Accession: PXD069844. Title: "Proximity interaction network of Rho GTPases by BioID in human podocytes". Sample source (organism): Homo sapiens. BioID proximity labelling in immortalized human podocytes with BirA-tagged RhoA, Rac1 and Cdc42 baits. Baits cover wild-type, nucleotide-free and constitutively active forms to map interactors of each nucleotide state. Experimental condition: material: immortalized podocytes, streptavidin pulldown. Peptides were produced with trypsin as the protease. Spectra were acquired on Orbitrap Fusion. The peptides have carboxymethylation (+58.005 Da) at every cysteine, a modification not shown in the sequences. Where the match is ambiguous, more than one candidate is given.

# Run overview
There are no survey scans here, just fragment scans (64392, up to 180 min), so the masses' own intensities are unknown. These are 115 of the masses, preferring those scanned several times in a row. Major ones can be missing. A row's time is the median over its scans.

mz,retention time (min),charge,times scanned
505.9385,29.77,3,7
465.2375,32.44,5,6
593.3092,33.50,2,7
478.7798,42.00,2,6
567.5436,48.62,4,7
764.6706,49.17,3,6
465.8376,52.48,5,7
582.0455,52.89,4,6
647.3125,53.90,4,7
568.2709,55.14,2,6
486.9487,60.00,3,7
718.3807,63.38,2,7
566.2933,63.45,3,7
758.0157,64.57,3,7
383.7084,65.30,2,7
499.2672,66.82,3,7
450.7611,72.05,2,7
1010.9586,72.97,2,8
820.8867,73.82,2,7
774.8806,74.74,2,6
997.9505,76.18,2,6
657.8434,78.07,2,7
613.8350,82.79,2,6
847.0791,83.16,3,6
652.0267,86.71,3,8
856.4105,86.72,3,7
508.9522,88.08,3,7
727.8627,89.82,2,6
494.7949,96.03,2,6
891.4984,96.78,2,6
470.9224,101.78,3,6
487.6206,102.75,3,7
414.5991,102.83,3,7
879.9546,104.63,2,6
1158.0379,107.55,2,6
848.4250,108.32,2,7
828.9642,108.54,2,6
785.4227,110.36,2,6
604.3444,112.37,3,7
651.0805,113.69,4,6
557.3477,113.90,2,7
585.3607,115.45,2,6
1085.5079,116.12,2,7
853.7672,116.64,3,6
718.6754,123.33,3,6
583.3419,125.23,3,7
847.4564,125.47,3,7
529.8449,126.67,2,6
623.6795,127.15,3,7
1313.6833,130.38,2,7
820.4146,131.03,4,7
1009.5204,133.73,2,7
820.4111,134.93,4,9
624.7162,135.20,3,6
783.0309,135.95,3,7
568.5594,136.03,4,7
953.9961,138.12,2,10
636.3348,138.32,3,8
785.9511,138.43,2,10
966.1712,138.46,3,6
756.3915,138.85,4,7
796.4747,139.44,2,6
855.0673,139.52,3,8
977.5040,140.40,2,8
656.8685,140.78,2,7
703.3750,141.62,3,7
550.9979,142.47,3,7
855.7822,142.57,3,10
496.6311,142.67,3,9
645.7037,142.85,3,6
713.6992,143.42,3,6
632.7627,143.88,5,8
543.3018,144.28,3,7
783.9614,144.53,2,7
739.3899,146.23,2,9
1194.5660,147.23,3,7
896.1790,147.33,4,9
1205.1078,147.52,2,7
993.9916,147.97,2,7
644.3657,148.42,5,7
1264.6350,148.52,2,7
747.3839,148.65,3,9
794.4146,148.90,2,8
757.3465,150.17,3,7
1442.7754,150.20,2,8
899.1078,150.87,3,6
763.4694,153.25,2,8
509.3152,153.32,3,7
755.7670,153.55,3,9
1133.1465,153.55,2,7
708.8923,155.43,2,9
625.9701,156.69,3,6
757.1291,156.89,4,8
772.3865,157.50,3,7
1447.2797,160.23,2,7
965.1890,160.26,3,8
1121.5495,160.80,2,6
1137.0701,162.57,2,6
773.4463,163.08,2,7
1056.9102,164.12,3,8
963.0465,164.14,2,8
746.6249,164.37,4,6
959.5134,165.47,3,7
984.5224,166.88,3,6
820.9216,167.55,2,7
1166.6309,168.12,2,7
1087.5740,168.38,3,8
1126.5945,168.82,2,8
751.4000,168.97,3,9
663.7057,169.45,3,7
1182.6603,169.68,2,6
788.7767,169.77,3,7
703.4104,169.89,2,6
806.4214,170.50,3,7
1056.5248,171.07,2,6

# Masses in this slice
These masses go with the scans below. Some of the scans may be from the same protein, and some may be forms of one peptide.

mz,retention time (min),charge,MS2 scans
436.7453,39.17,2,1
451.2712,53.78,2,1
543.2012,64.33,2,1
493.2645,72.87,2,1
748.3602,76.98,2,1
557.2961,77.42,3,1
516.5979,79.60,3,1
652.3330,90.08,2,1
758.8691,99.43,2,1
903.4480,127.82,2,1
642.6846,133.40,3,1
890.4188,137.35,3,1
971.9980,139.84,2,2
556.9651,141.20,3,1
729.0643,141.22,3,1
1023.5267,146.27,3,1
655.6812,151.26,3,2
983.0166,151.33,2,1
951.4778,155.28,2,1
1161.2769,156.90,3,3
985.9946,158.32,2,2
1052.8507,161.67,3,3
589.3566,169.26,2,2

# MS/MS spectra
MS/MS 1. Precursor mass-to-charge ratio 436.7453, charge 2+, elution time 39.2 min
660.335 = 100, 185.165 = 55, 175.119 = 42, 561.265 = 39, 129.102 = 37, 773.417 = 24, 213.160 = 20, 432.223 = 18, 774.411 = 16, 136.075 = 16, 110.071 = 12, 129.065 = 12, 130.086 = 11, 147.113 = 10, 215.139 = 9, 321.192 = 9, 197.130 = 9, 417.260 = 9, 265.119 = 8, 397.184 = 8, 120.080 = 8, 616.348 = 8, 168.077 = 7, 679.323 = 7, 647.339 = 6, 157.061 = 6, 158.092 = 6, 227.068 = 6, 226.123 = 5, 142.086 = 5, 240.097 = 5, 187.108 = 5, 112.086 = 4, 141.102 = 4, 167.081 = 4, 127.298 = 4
Explained peaks: 175.119 = y1 +R, 432.223 = y3 +QE, 561.265 = y4 +E, 660.335 = y5 +V, 773.417 = y6 +L, 213.160 = b2 +VL, 158.092 = y1-NH3, 185.165 = a2, 112.086 = R-NH3 immonium
Best match: VLVEQER [very high]
From: Sickle tail protein homolog (KIAA1217, Q5T5P2)

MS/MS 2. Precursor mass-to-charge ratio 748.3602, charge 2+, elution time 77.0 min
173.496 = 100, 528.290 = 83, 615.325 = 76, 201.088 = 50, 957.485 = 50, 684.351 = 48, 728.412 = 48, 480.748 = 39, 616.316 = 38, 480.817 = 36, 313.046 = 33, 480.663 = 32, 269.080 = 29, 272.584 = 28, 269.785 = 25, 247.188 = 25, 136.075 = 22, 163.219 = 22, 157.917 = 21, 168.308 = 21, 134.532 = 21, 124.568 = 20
Explained peaks: 528.290 = y5, 615.325 = y6 +S, 728.412 = y7 +L, 957.485 = y10 +GGD
Best match: (-17.03)-QVAEQGGDLSPAANR [high]
From: Serine/threonine-protein kinase 10 (STK10, O94804)

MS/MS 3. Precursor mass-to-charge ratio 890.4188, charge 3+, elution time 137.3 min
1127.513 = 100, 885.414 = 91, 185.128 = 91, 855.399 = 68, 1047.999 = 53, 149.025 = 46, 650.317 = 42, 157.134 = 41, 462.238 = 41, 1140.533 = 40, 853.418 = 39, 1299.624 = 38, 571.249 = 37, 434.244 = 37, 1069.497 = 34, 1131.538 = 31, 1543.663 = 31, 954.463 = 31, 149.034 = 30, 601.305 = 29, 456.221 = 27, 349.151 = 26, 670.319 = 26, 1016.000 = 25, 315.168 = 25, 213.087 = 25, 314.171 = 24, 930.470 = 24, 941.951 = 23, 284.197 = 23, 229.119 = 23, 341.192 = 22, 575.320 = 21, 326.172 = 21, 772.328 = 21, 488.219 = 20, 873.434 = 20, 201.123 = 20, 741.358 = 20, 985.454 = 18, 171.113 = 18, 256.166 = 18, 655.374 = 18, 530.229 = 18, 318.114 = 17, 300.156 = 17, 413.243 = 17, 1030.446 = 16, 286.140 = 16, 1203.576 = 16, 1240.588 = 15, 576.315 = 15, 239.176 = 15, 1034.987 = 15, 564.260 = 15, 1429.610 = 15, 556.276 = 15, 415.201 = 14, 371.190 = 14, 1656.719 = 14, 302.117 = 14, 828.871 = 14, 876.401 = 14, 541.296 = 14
Explained peaks: 341.192 = y3 +HGK, 456.221 = y4 +D, 571.249 = y5 +D, 670.319 = y6 +V, 741.358 = y7 +A, 855.399 = y8 +N, 954.463 = y9 +V, 1069.497 = y10 +D, 1140.533 = y11 +A, 1429.610 = y13 +CQ, 1543.663 = y14 +N, 772.328 = y14++, 1656.719 = y15 +I, 828.871 = y15++, 885.414 = y16++ +L, 985.454 = y18++ +AE, 1034.987 = y19++ +V, 185.128 = b2 +LA, 284.197 = b3 +V, 413.243 = b4 +E, 601.305 = b6 +GM, 876.401 = y16-H2O++, 157.134 = a2, 171.113 = AV internal, 201.123 = VE-CO internal, 229.119 = VE internal, 286.140 = VEG internal, 300.156 = AVE internal, 314.171 = AEL internal, 318.114 = EGM internal
Best match: LAVEGMVAELINCQADVNAVDDHGK [very high]
From: Neurogenic locus notch homolog protein 2 (NOTCH2, Q04721)

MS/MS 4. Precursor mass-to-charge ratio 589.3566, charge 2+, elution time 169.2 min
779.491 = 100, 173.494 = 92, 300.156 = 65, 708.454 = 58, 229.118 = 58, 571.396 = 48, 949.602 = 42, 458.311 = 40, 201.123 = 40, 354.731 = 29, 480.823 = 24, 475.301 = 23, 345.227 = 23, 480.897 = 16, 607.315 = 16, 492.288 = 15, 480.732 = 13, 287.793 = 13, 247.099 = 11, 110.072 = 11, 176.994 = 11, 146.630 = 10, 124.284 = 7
Explained peaks: 345.227 = y3 +GIR, 458.311 = y4 +L, 571.396 = y5 +I, 708.454 = y6 +H, 354.731 = y6++, 779.491 = y7 +A, 949.602 = y9 +AV, 475.301 = y9++, 229.118 = b2 +VE, 300.156 = b3 +A, 607.315 = b6 +VAH, 201.123 = a2, 110.072 = H immonium
Best match: VEAVAHILGIR [very high]
From: Fatty acid synthase (FASN, P49327)

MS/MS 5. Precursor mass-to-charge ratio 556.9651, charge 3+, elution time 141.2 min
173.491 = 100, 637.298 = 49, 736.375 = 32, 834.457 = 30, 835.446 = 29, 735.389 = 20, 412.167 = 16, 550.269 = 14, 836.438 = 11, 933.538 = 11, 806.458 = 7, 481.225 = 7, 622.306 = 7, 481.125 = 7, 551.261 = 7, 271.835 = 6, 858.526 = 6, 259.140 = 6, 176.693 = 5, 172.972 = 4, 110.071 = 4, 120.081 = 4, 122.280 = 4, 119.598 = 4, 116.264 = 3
Explained peaks: 550.269 = y4, 637.298 = y5 +S, 736.375 = y6 +V, 835.446 = y7 +V, 412.167 = b3 +CLH, 622.306 = b5 +PL, 735.389 = b6 +L, 834.457 = b7 +V, 933.538 = b8 +V, 259.140 = y2-NH3, 110.071 = H immonium
Best match: CLHPLLVVVSCLTR [very high]
From: ATP-dependent RNA helicase DHX30 (DHX30, Q7L2E3)

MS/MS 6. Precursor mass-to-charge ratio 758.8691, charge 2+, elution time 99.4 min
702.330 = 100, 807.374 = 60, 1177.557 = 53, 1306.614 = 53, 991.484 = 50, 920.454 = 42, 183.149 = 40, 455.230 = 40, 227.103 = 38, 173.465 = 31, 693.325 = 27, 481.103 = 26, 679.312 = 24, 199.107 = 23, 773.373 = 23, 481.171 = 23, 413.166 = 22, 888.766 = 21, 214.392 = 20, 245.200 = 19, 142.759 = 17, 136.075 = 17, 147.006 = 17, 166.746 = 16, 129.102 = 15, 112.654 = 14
Explained peaks: 679.312 = y5, 807.374 = y6 +Q, 920.454 = y7 +L, 991.484 = y8 +A, 1177.557 = y10 +GE, 1306.614 = y11 +E, 702.330 = y12++ +P, 693.325 = y12-H2O++, 183.149 = a2, 199.107 = PE-CO internal, 227.103 = PE internal, 413.166 = PEGE internal
Best match: LPEGEALQCLTER [very high]
From: Lysine-specific demethylase 5A (KDM5A, P29375) (or a close relative)

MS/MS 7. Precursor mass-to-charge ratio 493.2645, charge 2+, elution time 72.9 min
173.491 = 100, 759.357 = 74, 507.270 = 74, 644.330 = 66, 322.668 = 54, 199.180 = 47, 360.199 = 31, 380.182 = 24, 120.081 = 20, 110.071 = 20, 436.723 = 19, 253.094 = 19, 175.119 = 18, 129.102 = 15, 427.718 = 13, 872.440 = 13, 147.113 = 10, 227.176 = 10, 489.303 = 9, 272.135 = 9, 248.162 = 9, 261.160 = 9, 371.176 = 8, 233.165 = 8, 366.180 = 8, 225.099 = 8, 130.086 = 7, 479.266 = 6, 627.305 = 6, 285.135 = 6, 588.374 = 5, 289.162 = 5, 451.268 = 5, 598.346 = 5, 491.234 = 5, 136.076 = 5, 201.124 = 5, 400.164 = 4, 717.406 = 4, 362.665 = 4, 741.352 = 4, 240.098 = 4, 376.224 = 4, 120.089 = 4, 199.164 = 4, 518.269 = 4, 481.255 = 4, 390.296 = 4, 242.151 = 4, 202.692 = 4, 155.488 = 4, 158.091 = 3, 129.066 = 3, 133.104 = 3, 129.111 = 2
Explained peaks: 175.119 = y1 +R, 289.162 = y2 +N, 360.199 = y3 +A, 507.270 = y4 +F, 644.330 = y5 +H, 322.668 = y5++, 759.357 = y6 +D, 380.182 = y6++, 872.440 = y7 +L, 436.723 = y7++, 227.176 = b2 +LL, 479.266 = b4 +DH, 158.091 = y1-NH3, 272.135 = y2-NH3, 627.305 = y5-NH3, 741.352 = y6-H2O, 371.176 = y6-H2O++, 427.718 = y7-H2O++, 199.180 = a2, 451.268 = a4, 225.099 = DH-CO internal, 253.094 = DH internal, 285.135 = HF internal, 366.180 = LDH internal, 400.164 = DHF internal, 110.071 = H immonium, 120.081 = F immonium
Best match: LLDHFANR [very high]
From: Neurogenic locus notch homolog protein 2 (NOTCH2, Q04721) (or a close relative)

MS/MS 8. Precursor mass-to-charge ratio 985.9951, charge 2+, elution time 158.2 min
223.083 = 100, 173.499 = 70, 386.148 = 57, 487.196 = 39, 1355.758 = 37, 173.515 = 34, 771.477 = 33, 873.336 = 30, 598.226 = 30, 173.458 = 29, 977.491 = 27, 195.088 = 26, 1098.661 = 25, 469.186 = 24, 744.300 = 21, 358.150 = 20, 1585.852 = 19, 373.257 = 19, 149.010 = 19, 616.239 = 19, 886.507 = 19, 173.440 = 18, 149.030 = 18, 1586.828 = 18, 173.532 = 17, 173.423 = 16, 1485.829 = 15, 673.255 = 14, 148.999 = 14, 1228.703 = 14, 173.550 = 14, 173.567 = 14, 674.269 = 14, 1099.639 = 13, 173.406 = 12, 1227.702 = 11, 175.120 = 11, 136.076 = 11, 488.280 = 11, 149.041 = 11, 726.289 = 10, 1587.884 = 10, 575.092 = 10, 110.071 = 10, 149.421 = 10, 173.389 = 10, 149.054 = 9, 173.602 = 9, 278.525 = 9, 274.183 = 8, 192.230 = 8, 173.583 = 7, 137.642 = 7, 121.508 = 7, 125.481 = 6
Explained peaks: 175.120 = y1 +R, 373.257 = y3 +VV, 488.280 = y4 +D, 771.477 = y7 +AVL, 886.507 = y8 +D, 1098.661 = y10 +LV, 1227.702 = y11 +E, 1355.758 = y13 +GA, 1585.852 = y15 +TE, 223.083 = b2 +(+27.99)-GH, 386.148 = b3 +Y, 487.196 = b4 +T, 616.239 = b5 +E, 673.255 = b6 +G, 744.300 = b7 +A, 873.336 = b8 +E, 469.186 = b4-H2O, 598.226 = b5-H2O, 726.289 = b7-H2O, 195.088 = a2, 358.150 = a3, 977.491 = parent-NH3++, 110.071 = H immonium, 136.076 = Y immonium, 1228.703 = y11 isotope
Best match: (+27.99)-GHYTEGAELVDAVLDVVR [high]
From: Tubulin beta-4A chain (TUBB4A, P04350) (or a close relative)

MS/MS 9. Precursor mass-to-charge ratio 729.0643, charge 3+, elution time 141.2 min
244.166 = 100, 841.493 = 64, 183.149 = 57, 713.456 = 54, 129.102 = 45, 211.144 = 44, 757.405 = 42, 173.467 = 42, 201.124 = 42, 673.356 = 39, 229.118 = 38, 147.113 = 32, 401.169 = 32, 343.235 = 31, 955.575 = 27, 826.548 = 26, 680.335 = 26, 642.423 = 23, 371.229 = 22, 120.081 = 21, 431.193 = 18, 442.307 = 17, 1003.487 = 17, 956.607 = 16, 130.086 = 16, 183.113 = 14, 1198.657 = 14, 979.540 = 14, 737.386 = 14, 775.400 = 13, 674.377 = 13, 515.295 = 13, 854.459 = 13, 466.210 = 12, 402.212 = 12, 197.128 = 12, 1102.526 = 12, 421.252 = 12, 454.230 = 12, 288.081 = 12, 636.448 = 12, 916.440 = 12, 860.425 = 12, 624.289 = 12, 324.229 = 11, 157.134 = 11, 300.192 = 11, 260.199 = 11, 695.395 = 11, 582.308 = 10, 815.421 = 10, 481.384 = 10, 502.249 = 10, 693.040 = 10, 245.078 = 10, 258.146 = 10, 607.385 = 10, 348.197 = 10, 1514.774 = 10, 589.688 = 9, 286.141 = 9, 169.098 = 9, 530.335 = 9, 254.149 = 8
Explained peaks: 147.113 = y1 +K, 244.166 = y2 +P, 343.235 = y3 +V, 442.307 = y4 +V, 642.423 = y6 +TV, 713.456 = y7 +A, 826.548 = y8 +I, 955.575 = y9 +E, 229.118 = b2 +LD, 286.141 = b3 +G, 401.169 = b4 +D, 1003.487 = b9, 502.249 = b9++, 1102.526 = b10 +V, 680.335 = b12++ +QE, 129.102 = y1-H2O, 130.086 = y1-NH3, 201.124 = a2, 258.146 = a3, 300.192 = TVV internal, 371.229 = ATVV internal
Best match: LDGDVLM(+15.99)KDVQEIATVVVPK [very high]
From: Protein LLP homolog (LLPH, Q9BRT6)

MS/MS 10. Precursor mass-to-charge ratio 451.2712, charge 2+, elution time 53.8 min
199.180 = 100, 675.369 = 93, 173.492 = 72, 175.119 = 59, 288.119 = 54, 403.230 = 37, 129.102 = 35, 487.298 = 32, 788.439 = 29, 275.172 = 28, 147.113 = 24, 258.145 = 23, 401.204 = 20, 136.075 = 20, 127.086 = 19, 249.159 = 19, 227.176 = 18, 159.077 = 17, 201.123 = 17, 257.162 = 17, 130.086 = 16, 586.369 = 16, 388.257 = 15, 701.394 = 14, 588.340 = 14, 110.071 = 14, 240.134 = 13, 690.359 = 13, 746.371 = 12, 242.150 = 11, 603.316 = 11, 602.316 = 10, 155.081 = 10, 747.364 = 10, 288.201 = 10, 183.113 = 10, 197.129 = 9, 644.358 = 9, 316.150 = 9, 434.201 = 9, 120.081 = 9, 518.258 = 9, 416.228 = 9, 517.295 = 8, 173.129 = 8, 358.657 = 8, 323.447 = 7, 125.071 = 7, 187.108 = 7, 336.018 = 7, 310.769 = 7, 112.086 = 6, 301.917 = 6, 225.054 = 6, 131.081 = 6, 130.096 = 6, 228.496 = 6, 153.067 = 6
Explained peaks: 147.113 = y1 +K, 275.172 = y2 +Q, 388.257 = y3 +L, 517.295 = y4 +E, 588.340 = y5 +A, 675.369 = y6 +S, 788.439 = y7 +I, 227.176 = b2 +II, 129.102 = y1-H2O, 130.086 = y1-NH3, 257.162 = y2-H2O, 258.145 = y2-NH3, 199.180 = a2, 288.119 = SAE internal, 401.204 = ISAE internal
Best match: IISAELQK [very high]
From: Lysine-specific demethylase 5A (KDM5A, P29375)

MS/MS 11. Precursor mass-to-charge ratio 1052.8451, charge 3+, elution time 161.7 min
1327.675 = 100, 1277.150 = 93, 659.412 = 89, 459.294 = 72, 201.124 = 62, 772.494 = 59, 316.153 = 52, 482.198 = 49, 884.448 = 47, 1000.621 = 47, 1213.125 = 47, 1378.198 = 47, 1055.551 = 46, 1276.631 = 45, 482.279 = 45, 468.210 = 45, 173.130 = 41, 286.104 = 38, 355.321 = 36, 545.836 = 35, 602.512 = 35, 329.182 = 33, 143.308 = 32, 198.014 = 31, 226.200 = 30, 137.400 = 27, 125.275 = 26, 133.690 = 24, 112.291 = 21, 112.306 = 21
Explained peaks: none made
Best match: no peptide assigned

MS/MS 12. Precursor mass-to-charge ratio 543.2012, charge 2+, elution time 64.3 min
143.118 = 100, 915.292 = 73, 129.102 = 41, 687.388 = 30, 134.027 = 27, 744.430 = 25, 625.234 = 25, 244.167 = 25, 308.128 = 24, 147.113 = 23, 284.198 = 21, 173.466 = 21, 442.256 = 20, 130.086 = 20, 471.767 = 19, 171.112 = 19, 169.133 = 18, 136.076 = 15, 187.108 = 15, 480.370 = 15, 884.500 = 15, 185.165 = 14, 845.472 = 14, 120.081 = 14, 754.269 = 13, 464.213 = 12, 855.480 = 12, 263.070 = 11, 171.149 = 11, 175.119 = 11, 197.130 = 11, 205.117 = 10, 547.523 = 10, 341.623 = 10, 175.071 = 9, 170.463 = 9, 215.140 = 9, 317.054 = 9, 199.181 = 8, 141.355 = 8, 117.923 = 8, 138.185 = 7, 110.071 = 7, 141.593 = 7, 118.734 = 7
Explained peaks: 147.113 = y1 +K, 308.128 = y2 +C, 464.213 = y4 +GV, 625.234 = y5 +C, 754.269 = y6 +E, 915.292 = y7 +C, 171.112 = b2 +GI, 129.102 = y1-H2O, 130.086 = y1-NH3, 143.118 = a2
Best match: GICECGVCK [very high]
From: Integrin beta-1 (ITGB1, P05556)

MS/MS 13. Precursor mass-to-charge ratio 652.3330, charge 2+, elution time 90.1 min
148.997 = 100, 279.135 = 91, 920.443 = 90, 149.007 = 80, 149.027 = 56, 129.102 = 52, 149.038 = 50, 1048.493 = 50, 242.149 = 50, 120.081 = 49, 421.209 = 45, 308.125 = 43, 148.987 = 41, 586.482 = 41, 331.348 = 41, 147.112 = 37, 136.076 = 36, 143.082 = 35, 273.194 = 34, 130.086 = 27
Explained peaks: 147.112 = y1 +K, 308.125 = y2 +C, 421.209 = y3 +L, 920.443 = y7, 1048.493 = y8 +Q, 143.082 = b2 +AA, 129.102 = y1-H2O, 130.086 = y1-NH3
Best match: AALQEELQLCK [very high]
From: Fatty acid synthase (FASN, P49327)

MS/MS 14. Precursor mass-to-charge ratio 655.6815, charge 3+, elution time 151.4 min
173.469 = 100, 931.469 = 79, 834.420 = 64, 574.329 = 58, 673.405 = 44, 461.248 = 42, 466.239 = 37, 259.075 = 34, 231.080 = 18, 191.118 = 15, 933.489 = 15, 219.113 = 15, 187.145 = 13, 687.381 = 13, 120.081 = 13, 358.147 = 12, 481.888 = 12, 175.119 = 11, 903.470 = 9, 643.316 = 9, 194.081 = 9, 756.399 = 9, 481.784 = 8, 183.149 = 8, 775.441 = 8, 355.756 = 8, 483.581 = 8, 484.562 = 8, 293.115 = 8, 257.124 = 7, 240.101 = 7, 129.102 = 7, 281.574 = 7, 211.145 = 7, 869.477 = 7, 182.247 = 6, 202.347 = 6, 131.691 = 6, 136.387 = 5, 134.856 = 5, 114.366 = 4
Explained peaks: 175.119 = y1 +R, 461.248 = y4 +SQA, 574.329 = y5 +I, 673.405 = y6 +V, 834.420 = y7 +C, 931.469 = y8 +P, 466.239 = y8++, 219.113 = b2 +AF, 687.381 = b6, 903.470 = b8-H2O, 191.118 = a2, 183.149 = LP-CO internal, 211.145 = LP internal, 231.080 = PC-CO internal, 257.124 = QQ internal, 259.075 = PC internal, 358.147 = PCV internal, 120.081 = F immonium
Best match: AFVQQLFSLPCVISQAR [very high]
From: Lysine-specific demethylase 5A (KDM5A, P29375)

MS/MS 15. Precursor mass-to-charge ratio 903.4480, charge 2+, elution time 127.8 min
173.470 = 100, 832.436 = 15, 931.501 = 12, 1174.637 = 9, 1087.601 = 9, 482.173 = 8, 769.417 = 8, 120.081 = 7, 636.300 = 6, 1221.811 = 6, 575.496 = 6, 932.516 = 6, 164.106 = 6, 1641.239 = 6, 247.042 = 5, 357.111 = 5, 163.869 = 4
Explained peaks: 832.436 = y7, 931.501 = y8 +V, 1087.601 = y10 +GV, 1174.637 = y11 +S
Best match: AINCATSGVVGLVNCLR [high]
From: Fatty acid synthase (FASN, P49327)

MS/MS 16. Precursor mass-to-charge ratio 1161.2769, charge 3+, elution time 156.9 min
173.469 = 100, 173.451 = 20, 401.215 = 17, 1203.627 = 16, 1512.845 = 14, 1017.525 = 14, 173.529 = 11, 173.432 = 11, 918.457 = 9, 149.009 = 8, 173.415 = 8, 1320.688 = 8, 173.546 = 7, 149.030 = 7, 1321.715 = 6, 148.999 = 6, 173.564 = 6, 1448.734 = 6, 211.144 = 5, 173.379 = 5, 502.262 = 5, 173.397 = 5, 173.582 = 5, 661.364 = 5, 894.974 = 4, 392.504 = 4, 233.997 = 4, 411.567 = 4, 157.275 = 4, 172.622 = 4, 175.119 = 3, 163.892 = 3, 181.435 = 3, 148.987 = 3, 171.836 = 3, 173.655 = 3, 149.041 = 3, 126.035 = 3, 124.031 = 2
Explained peaks: 175.119 = y1 +R, 401.215 = y3 +PE, 502.262 = y4 +T, 918.457 = y8, 1017.525 = y9 +V, 1203.627 = y11 +SV, 1512.845 = y14 +PLV, 1320.688 = b14, 1448.734 = b15 +Q, 894.974 = b19-H2O++
Best match: NTDAAAALLASHAIQGTLSYPLVSVVSESLTPER [high]
From: Neurogenic locus notch homolog protein 2 (NOTCH2, Q04721)

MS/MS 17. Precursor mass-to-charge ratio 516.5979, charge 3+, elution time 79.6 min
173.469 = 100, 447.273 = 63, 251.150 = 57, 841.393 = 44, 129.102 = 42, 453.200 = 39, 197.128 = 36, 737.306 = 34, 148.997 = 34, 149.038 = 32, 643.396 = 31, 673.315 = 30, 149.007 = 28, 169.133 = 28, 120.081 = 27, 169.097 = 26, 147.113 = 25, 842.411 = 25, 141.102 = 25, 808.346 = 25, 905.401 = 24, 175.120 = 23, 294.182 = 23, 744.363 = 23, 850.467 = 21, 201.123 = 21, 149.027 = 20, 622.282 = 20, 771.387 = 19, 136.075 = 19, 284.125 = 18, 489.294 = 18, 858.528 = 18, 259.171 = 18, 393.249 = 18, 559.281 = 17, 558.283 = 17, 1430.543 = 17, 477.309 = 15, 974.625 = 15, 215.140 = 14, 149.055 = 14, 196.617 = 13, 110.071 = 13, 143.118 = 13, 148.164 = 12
Explained peaks: 175.120 = y1 +R, 622.282 = y4 +WM(+15.99)N, 737.306 = y5 +D, 808.346 = y6 +A, 905.401 = y7 +P, 453.200 = y7++, 251.150 = b2 +LH, 447.273 = b4 +PV, 643.396 = b6 +PV, 558.283 = y4-CH4SO, 284.125 = PAD internal, 294.182 = PVP internal, 393.249 = PVPV internal, 110.071 = H immonium
Best match: LHPVPVPADWM(+15.99)NR [very high]
From: Neurogenic locus notch homolog protein 2 (NOTCH2, Q04721)

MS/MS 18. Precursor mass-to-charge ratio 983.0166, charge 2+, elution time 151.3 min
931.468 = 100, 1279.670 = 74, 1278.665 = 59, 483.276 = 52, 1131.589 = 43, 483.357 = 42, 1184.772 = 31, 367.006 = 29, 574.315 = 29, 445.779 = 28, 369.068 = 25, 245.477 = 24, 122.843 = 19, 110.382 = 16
Explained peaks: 931.468 = y8, 1131.589 = y10 +SL, 1278.665 = y11 +F, 1279.670 = y11 isotope
Best match: AFVQQLFSLPCVISQAR [low]
From: Lysine-specific demethylase 5A (KDM5A, P29375), if the peptide is right

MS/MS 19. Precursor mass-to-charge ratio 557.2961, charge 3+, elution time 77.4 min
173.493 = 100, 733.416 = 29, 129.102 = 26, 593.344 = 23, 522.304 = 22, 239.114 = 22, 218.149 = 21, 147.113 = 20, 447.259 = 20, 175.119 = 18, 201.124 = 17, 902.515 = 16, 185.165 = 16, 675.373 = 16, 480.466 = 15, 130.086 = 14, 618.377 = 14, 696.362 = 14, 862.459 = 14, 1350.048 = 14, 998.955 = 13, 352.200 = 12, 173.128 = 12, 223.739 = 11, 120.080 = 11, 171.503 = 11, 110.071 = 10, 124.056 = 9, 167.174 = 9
Explained peaks: 147.113 = y1 +K, 218.149 = y2 +A, 618.377 = y6, 733.416 = y7 +D, 862.459 = y8 +E, 239.114 = b2 +TH, 352.200 = b3 +L, 522.304 = b5 +GL, 593.344 = b6 +A, 129.102 = y1-H2O, 130.086 = y1-NH3, 201.124 = y2-NH3, 110.071 = H immonium
Best match: THLGLATNEDSSLLAK [very high]
From: Palmitoyltransferase ZDHHC5 (ZDHHC5, Q9C0B5)

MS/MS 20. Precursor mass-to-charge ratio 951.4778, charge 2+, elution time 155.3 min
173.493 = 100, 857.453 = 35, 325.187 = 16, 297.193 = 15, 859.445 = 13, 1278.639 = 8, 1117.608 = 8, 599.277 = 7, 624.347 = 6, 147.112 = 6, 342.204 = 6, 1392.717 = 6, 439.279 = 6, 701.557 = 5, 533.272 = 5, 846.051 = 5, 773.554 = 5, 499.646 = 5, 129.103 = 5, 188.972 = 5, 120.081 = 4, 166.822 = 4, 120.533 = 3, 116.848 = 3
Explained peaks: 147.112 = y1 +K, 857.453 = y7, 1117.608 = y9 +FL, 1278.639 = y10 +C, 624.347 = b7, 129.103 = y1-H2O, 325.187 = PGGI internal, 120.081 = F immonium
Best match: GEPGGILCFLPGWQEIK [high]
From: ATP-dependent RNA helicase DHX30 (DHX30, Q7L2E3)

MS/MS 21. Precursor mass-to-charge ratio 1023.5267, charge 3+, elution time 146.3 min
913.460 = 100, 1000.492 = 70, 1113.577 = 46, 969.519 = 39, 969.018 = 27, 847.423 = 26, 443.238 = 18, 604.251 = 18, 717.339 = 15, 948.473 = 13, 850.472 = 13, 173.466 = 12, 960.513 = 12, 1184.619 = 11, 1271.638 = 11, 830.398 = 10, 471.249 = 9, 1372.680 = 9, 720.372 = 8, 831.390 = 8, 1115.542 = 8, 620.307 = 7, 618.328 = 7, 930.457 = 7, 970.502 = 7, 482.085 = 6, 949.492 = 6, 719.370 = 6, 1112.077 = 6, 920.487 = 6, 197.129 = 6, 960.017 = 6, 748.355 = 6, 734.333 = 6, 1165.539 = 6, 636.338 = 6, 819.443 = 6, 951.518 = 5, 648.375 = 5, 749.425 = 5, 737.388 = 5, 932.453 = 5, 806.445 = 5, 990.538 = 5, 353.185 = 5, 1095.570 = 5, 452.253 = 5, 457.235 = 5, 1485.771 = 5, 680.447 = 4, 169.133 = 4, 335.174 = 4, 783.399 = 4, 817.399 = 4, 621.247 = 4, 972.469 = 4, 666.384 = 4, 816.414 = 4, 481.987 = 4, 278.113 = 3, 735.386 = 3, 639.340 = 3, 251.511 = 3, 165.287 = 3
Explained peaks: 443.238 = y4, 604.251 = y5 +C, 717.339 = y6 +I, 816.414 = y7 +V, 913.460 = y8 +P, 457.235 = y8++, 1000.492 = y9 +S, 1113.577 = y10 +L, 1184.619 = y11 +A, 1271.638 = y12 +S, 1372.680 = y13 +T, 1485.771 = y14 +L, 920.487 = y18++, 969.018 = y19++ +P, 471.249 = b4, 748.355 = b6 +YN, 847.423 = b7 +V, 948.473 = b8 +T, 1095.570 = y10-H2O, 960.017 = y19-H2O++, 960.513 = y19-NH3++, 830.398 = b7-NH3, 930.457 = b8-H2O, 1115.542 = b10-NH3, 169.133 = PV-CO internal, 197.129 = PV internal, 278.113 = YN internal, 353.185 = PPGT internal, 452.253 = PPGTV internal, 969.519 = y19++ isotope
Best match: LLDEYNVTPSPPGTVLTSALSPVICGPNR [very high]
From: Neurogenic locus notch homolog protein 2 (NOTCH2, Q04721)

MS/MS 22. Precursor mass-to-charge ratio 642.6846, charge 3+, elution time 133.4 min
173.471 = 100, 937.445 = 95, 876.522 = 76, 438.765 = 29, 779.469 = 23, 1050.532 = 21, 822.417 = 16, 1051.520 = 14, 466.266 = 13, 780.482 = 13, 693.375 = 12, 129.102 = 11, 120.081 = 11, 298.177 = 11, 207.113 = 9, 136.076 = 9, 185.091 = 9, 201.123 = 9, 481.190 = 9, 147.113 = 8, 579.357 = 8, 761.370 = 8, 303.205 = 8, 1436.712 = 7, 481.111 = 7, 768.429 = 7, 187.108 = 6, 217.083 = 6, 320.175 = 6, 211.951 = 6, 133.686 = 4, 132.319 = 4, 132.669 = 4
Explained peaks: 147.113 = y1 +K, 303.205 = y3 +GV, 466.266 = y4 +Y, 579.357 = y5 +L, 779.469 = y7 +SL, 876.522 = y8 +P, 438.765 = y8++, 320.175 = b2 +YR, 693.375 = b5 +YPL, 822.417 = b6 +E, 937.445 = b7 +D, 1050.532 = b8 +L, 129.102 = y1-H2O, 185.091 = PS internal, 201.123 = SL internal, 298.177 = LPS internal, 136.076 = Y immonium
Best match: YRYPLEDLPSLLYGVK [very high]
From: Lysine-specific demethylase 5A (KDM5A, P29375)

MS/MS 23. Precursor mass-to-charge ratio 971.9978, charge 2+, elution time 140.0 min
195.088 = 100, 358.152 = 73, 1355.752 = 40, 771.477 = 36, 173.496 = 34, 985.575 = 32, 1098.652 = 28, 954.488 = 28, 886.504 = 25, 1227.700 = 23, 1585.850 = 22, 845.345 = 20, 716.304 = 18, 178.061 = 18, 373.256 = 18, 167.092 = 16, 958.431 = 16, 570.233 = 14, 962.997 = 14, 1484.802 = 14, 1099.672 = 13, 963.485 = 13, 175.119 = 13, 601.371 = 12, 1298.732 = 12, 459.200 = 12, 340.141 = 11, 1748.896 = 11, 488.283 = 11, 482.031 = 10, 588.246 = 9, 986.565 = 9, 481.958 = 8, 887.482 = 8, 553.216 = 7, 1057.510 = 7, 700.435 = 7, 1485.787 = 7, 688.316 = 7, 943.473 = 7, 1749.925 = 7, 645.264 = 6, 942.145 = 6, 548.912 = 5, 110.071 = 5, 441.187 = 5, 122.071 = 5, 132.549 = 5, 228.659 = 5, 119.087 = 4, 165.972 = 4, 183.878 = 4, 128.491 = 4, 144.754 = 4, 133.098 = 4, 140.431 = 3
Against scan 8, the neutral mass is about 27.99 Da lighter. Recurring here: that scan's y3, y4, y7, y8, y10, y11, y13 and y15. Moved by the same mass: scan 8's b2 to 195.088, b3 to 358.152, b4 to 459.200, b5 to 588.246, b6 to 645.264.
Explained peaks: 175.119 = y1 +R, 373.256 = y3 +VV, 488.283 = y4 +D, 601.371 = y5 +L, 700.435 = y6 +V, 771.477 = y7 +A, 886.504 = y8 +D, 985.575 = y9 +V, 1098.652 = y10 +L, 1227.700 = y11 +E, 1298.732 = y12 +A, 1355.752 = y13 +G, 1484.802 = y14 +E, 1585.850 = y15 +T, 1748.896 = y16 +Y, 943.473 = y17++ +H, 195.088 = b2 +GH, 358.152 = b3 +Y, 459.200 = b4 +T, 588.246 = b5 +E, 645.264 = b6 +G, 716.304 = b7 +A, 845.345 = b8 +E, 958.431 = b9 +L, 1057.510 = b10 +V, 340.141 = b3-H2O, 441.187 = b4-H2O, 570.233 = b5-H2O, 167.092 = a2, 962.997 = parent-H2O++, 963.485 = parent-NH3++, 110.071 = H immonium
Best match: GHYTEGAELVDAVLDVVR [very high]
From: Tubulin beta-4A chain (TUBB4A, P04350) (or a close relative)

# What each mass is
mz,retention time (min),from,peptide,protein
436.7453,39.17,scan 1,VLVEQER,KIAA1217
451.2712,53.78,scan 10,IISAELQK,KDM5A
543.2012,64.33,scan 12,GICECGVCK,ITGB1
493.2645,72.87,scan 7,LLDHFANR,NOTCH2 (or a close relative)
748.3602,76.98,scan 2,(-17.03)-QVAEQGGDLSPAANR,STK10
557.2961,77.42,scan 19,THLGLATNEDSSLLAK,ZDHHC5
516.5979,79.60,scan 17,LHPVPVPADWM(+15.99)NR,NOTCH2
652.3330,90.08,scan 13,AALQEELQLCK,FASN
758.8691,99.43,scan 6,LPEGEALQCLTER,KDM5A (or a close relative)
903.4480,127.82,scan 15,AINCATSGVVGLVNCLR,FASN
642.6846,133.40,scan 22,YRYPLEDLPSLLYGVK,KDM5A
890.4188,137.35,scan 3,LAVEGMVAELINCQADVNAVDDHGK,NOTCH2
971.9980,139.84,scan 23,GHYTEGAELVDAVLDVVR,TUBB4A (or a close relative)
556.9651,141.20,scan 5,CLHPLLVVVSCLTR,DHX30
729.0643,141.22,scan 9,LDGDVLM(+15.99)KDVQEIATVVVPK,LLPH
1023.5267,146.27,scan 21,LLDEYNVTPSPPGTVLTSALSPVICGPNR,NOTCH2
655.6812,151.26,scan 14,AFVQQLFSLPCVISQAR,KDM5A
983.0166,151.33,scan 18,AFVQQLFSLPCVISQAR (uncertain),"KDM5A, if the peptide is right"
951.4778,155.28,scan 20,GEPGGILCFLPGWQEIK,DHX30
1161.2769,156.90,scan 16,NTDAAAALLASHAIQGTLSYPLVSVVSESLTPER,NOTCH2
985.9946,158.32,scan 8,(+27.99)-GHYTEGAELVDAVLDVVR,TUBB4A (or a close relative)
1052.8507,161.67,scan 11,unknown,-
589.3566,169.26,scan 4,VEAVAHILGIR,FASN

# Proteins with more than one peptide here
- Scans 3, 7, 16, 17 and 21: 5 peptides of Neurogenic locus notch homolog protein 2 (NOTCH2, Q04721). These scans cover residues 1642-1675, 1954-1978, 2029-2036, 2061-2089 and 2244-2256 of its 2471 residues. 1 of the peptides could also come from a close relative.
- Scans 4, 13 and 15: 3 peptides of Fatty acid synthase (FASN, P49327). These scans cover residues 1132-1142, 1445-1461 and 2128-2138 of its 2511 residues.
- Scans 5 and 20: 2 peptides of ATP-dependent RNA helicase DHX30 (DHX30, Q7L2E3). These scans cover residues 666-682 and 895-908 of its 1194 residues.
- Scans 6, 10, 14 and 22: 4 peptides of Lysine-specific demethylase 5A (KDM5A, P29375). These scans cover residues 718-733, 828-844, 1240-1252 and 1295-1302 of its 1690 residues. 1 of the peptides could also come from a close relative. Scan 18 may belong here too.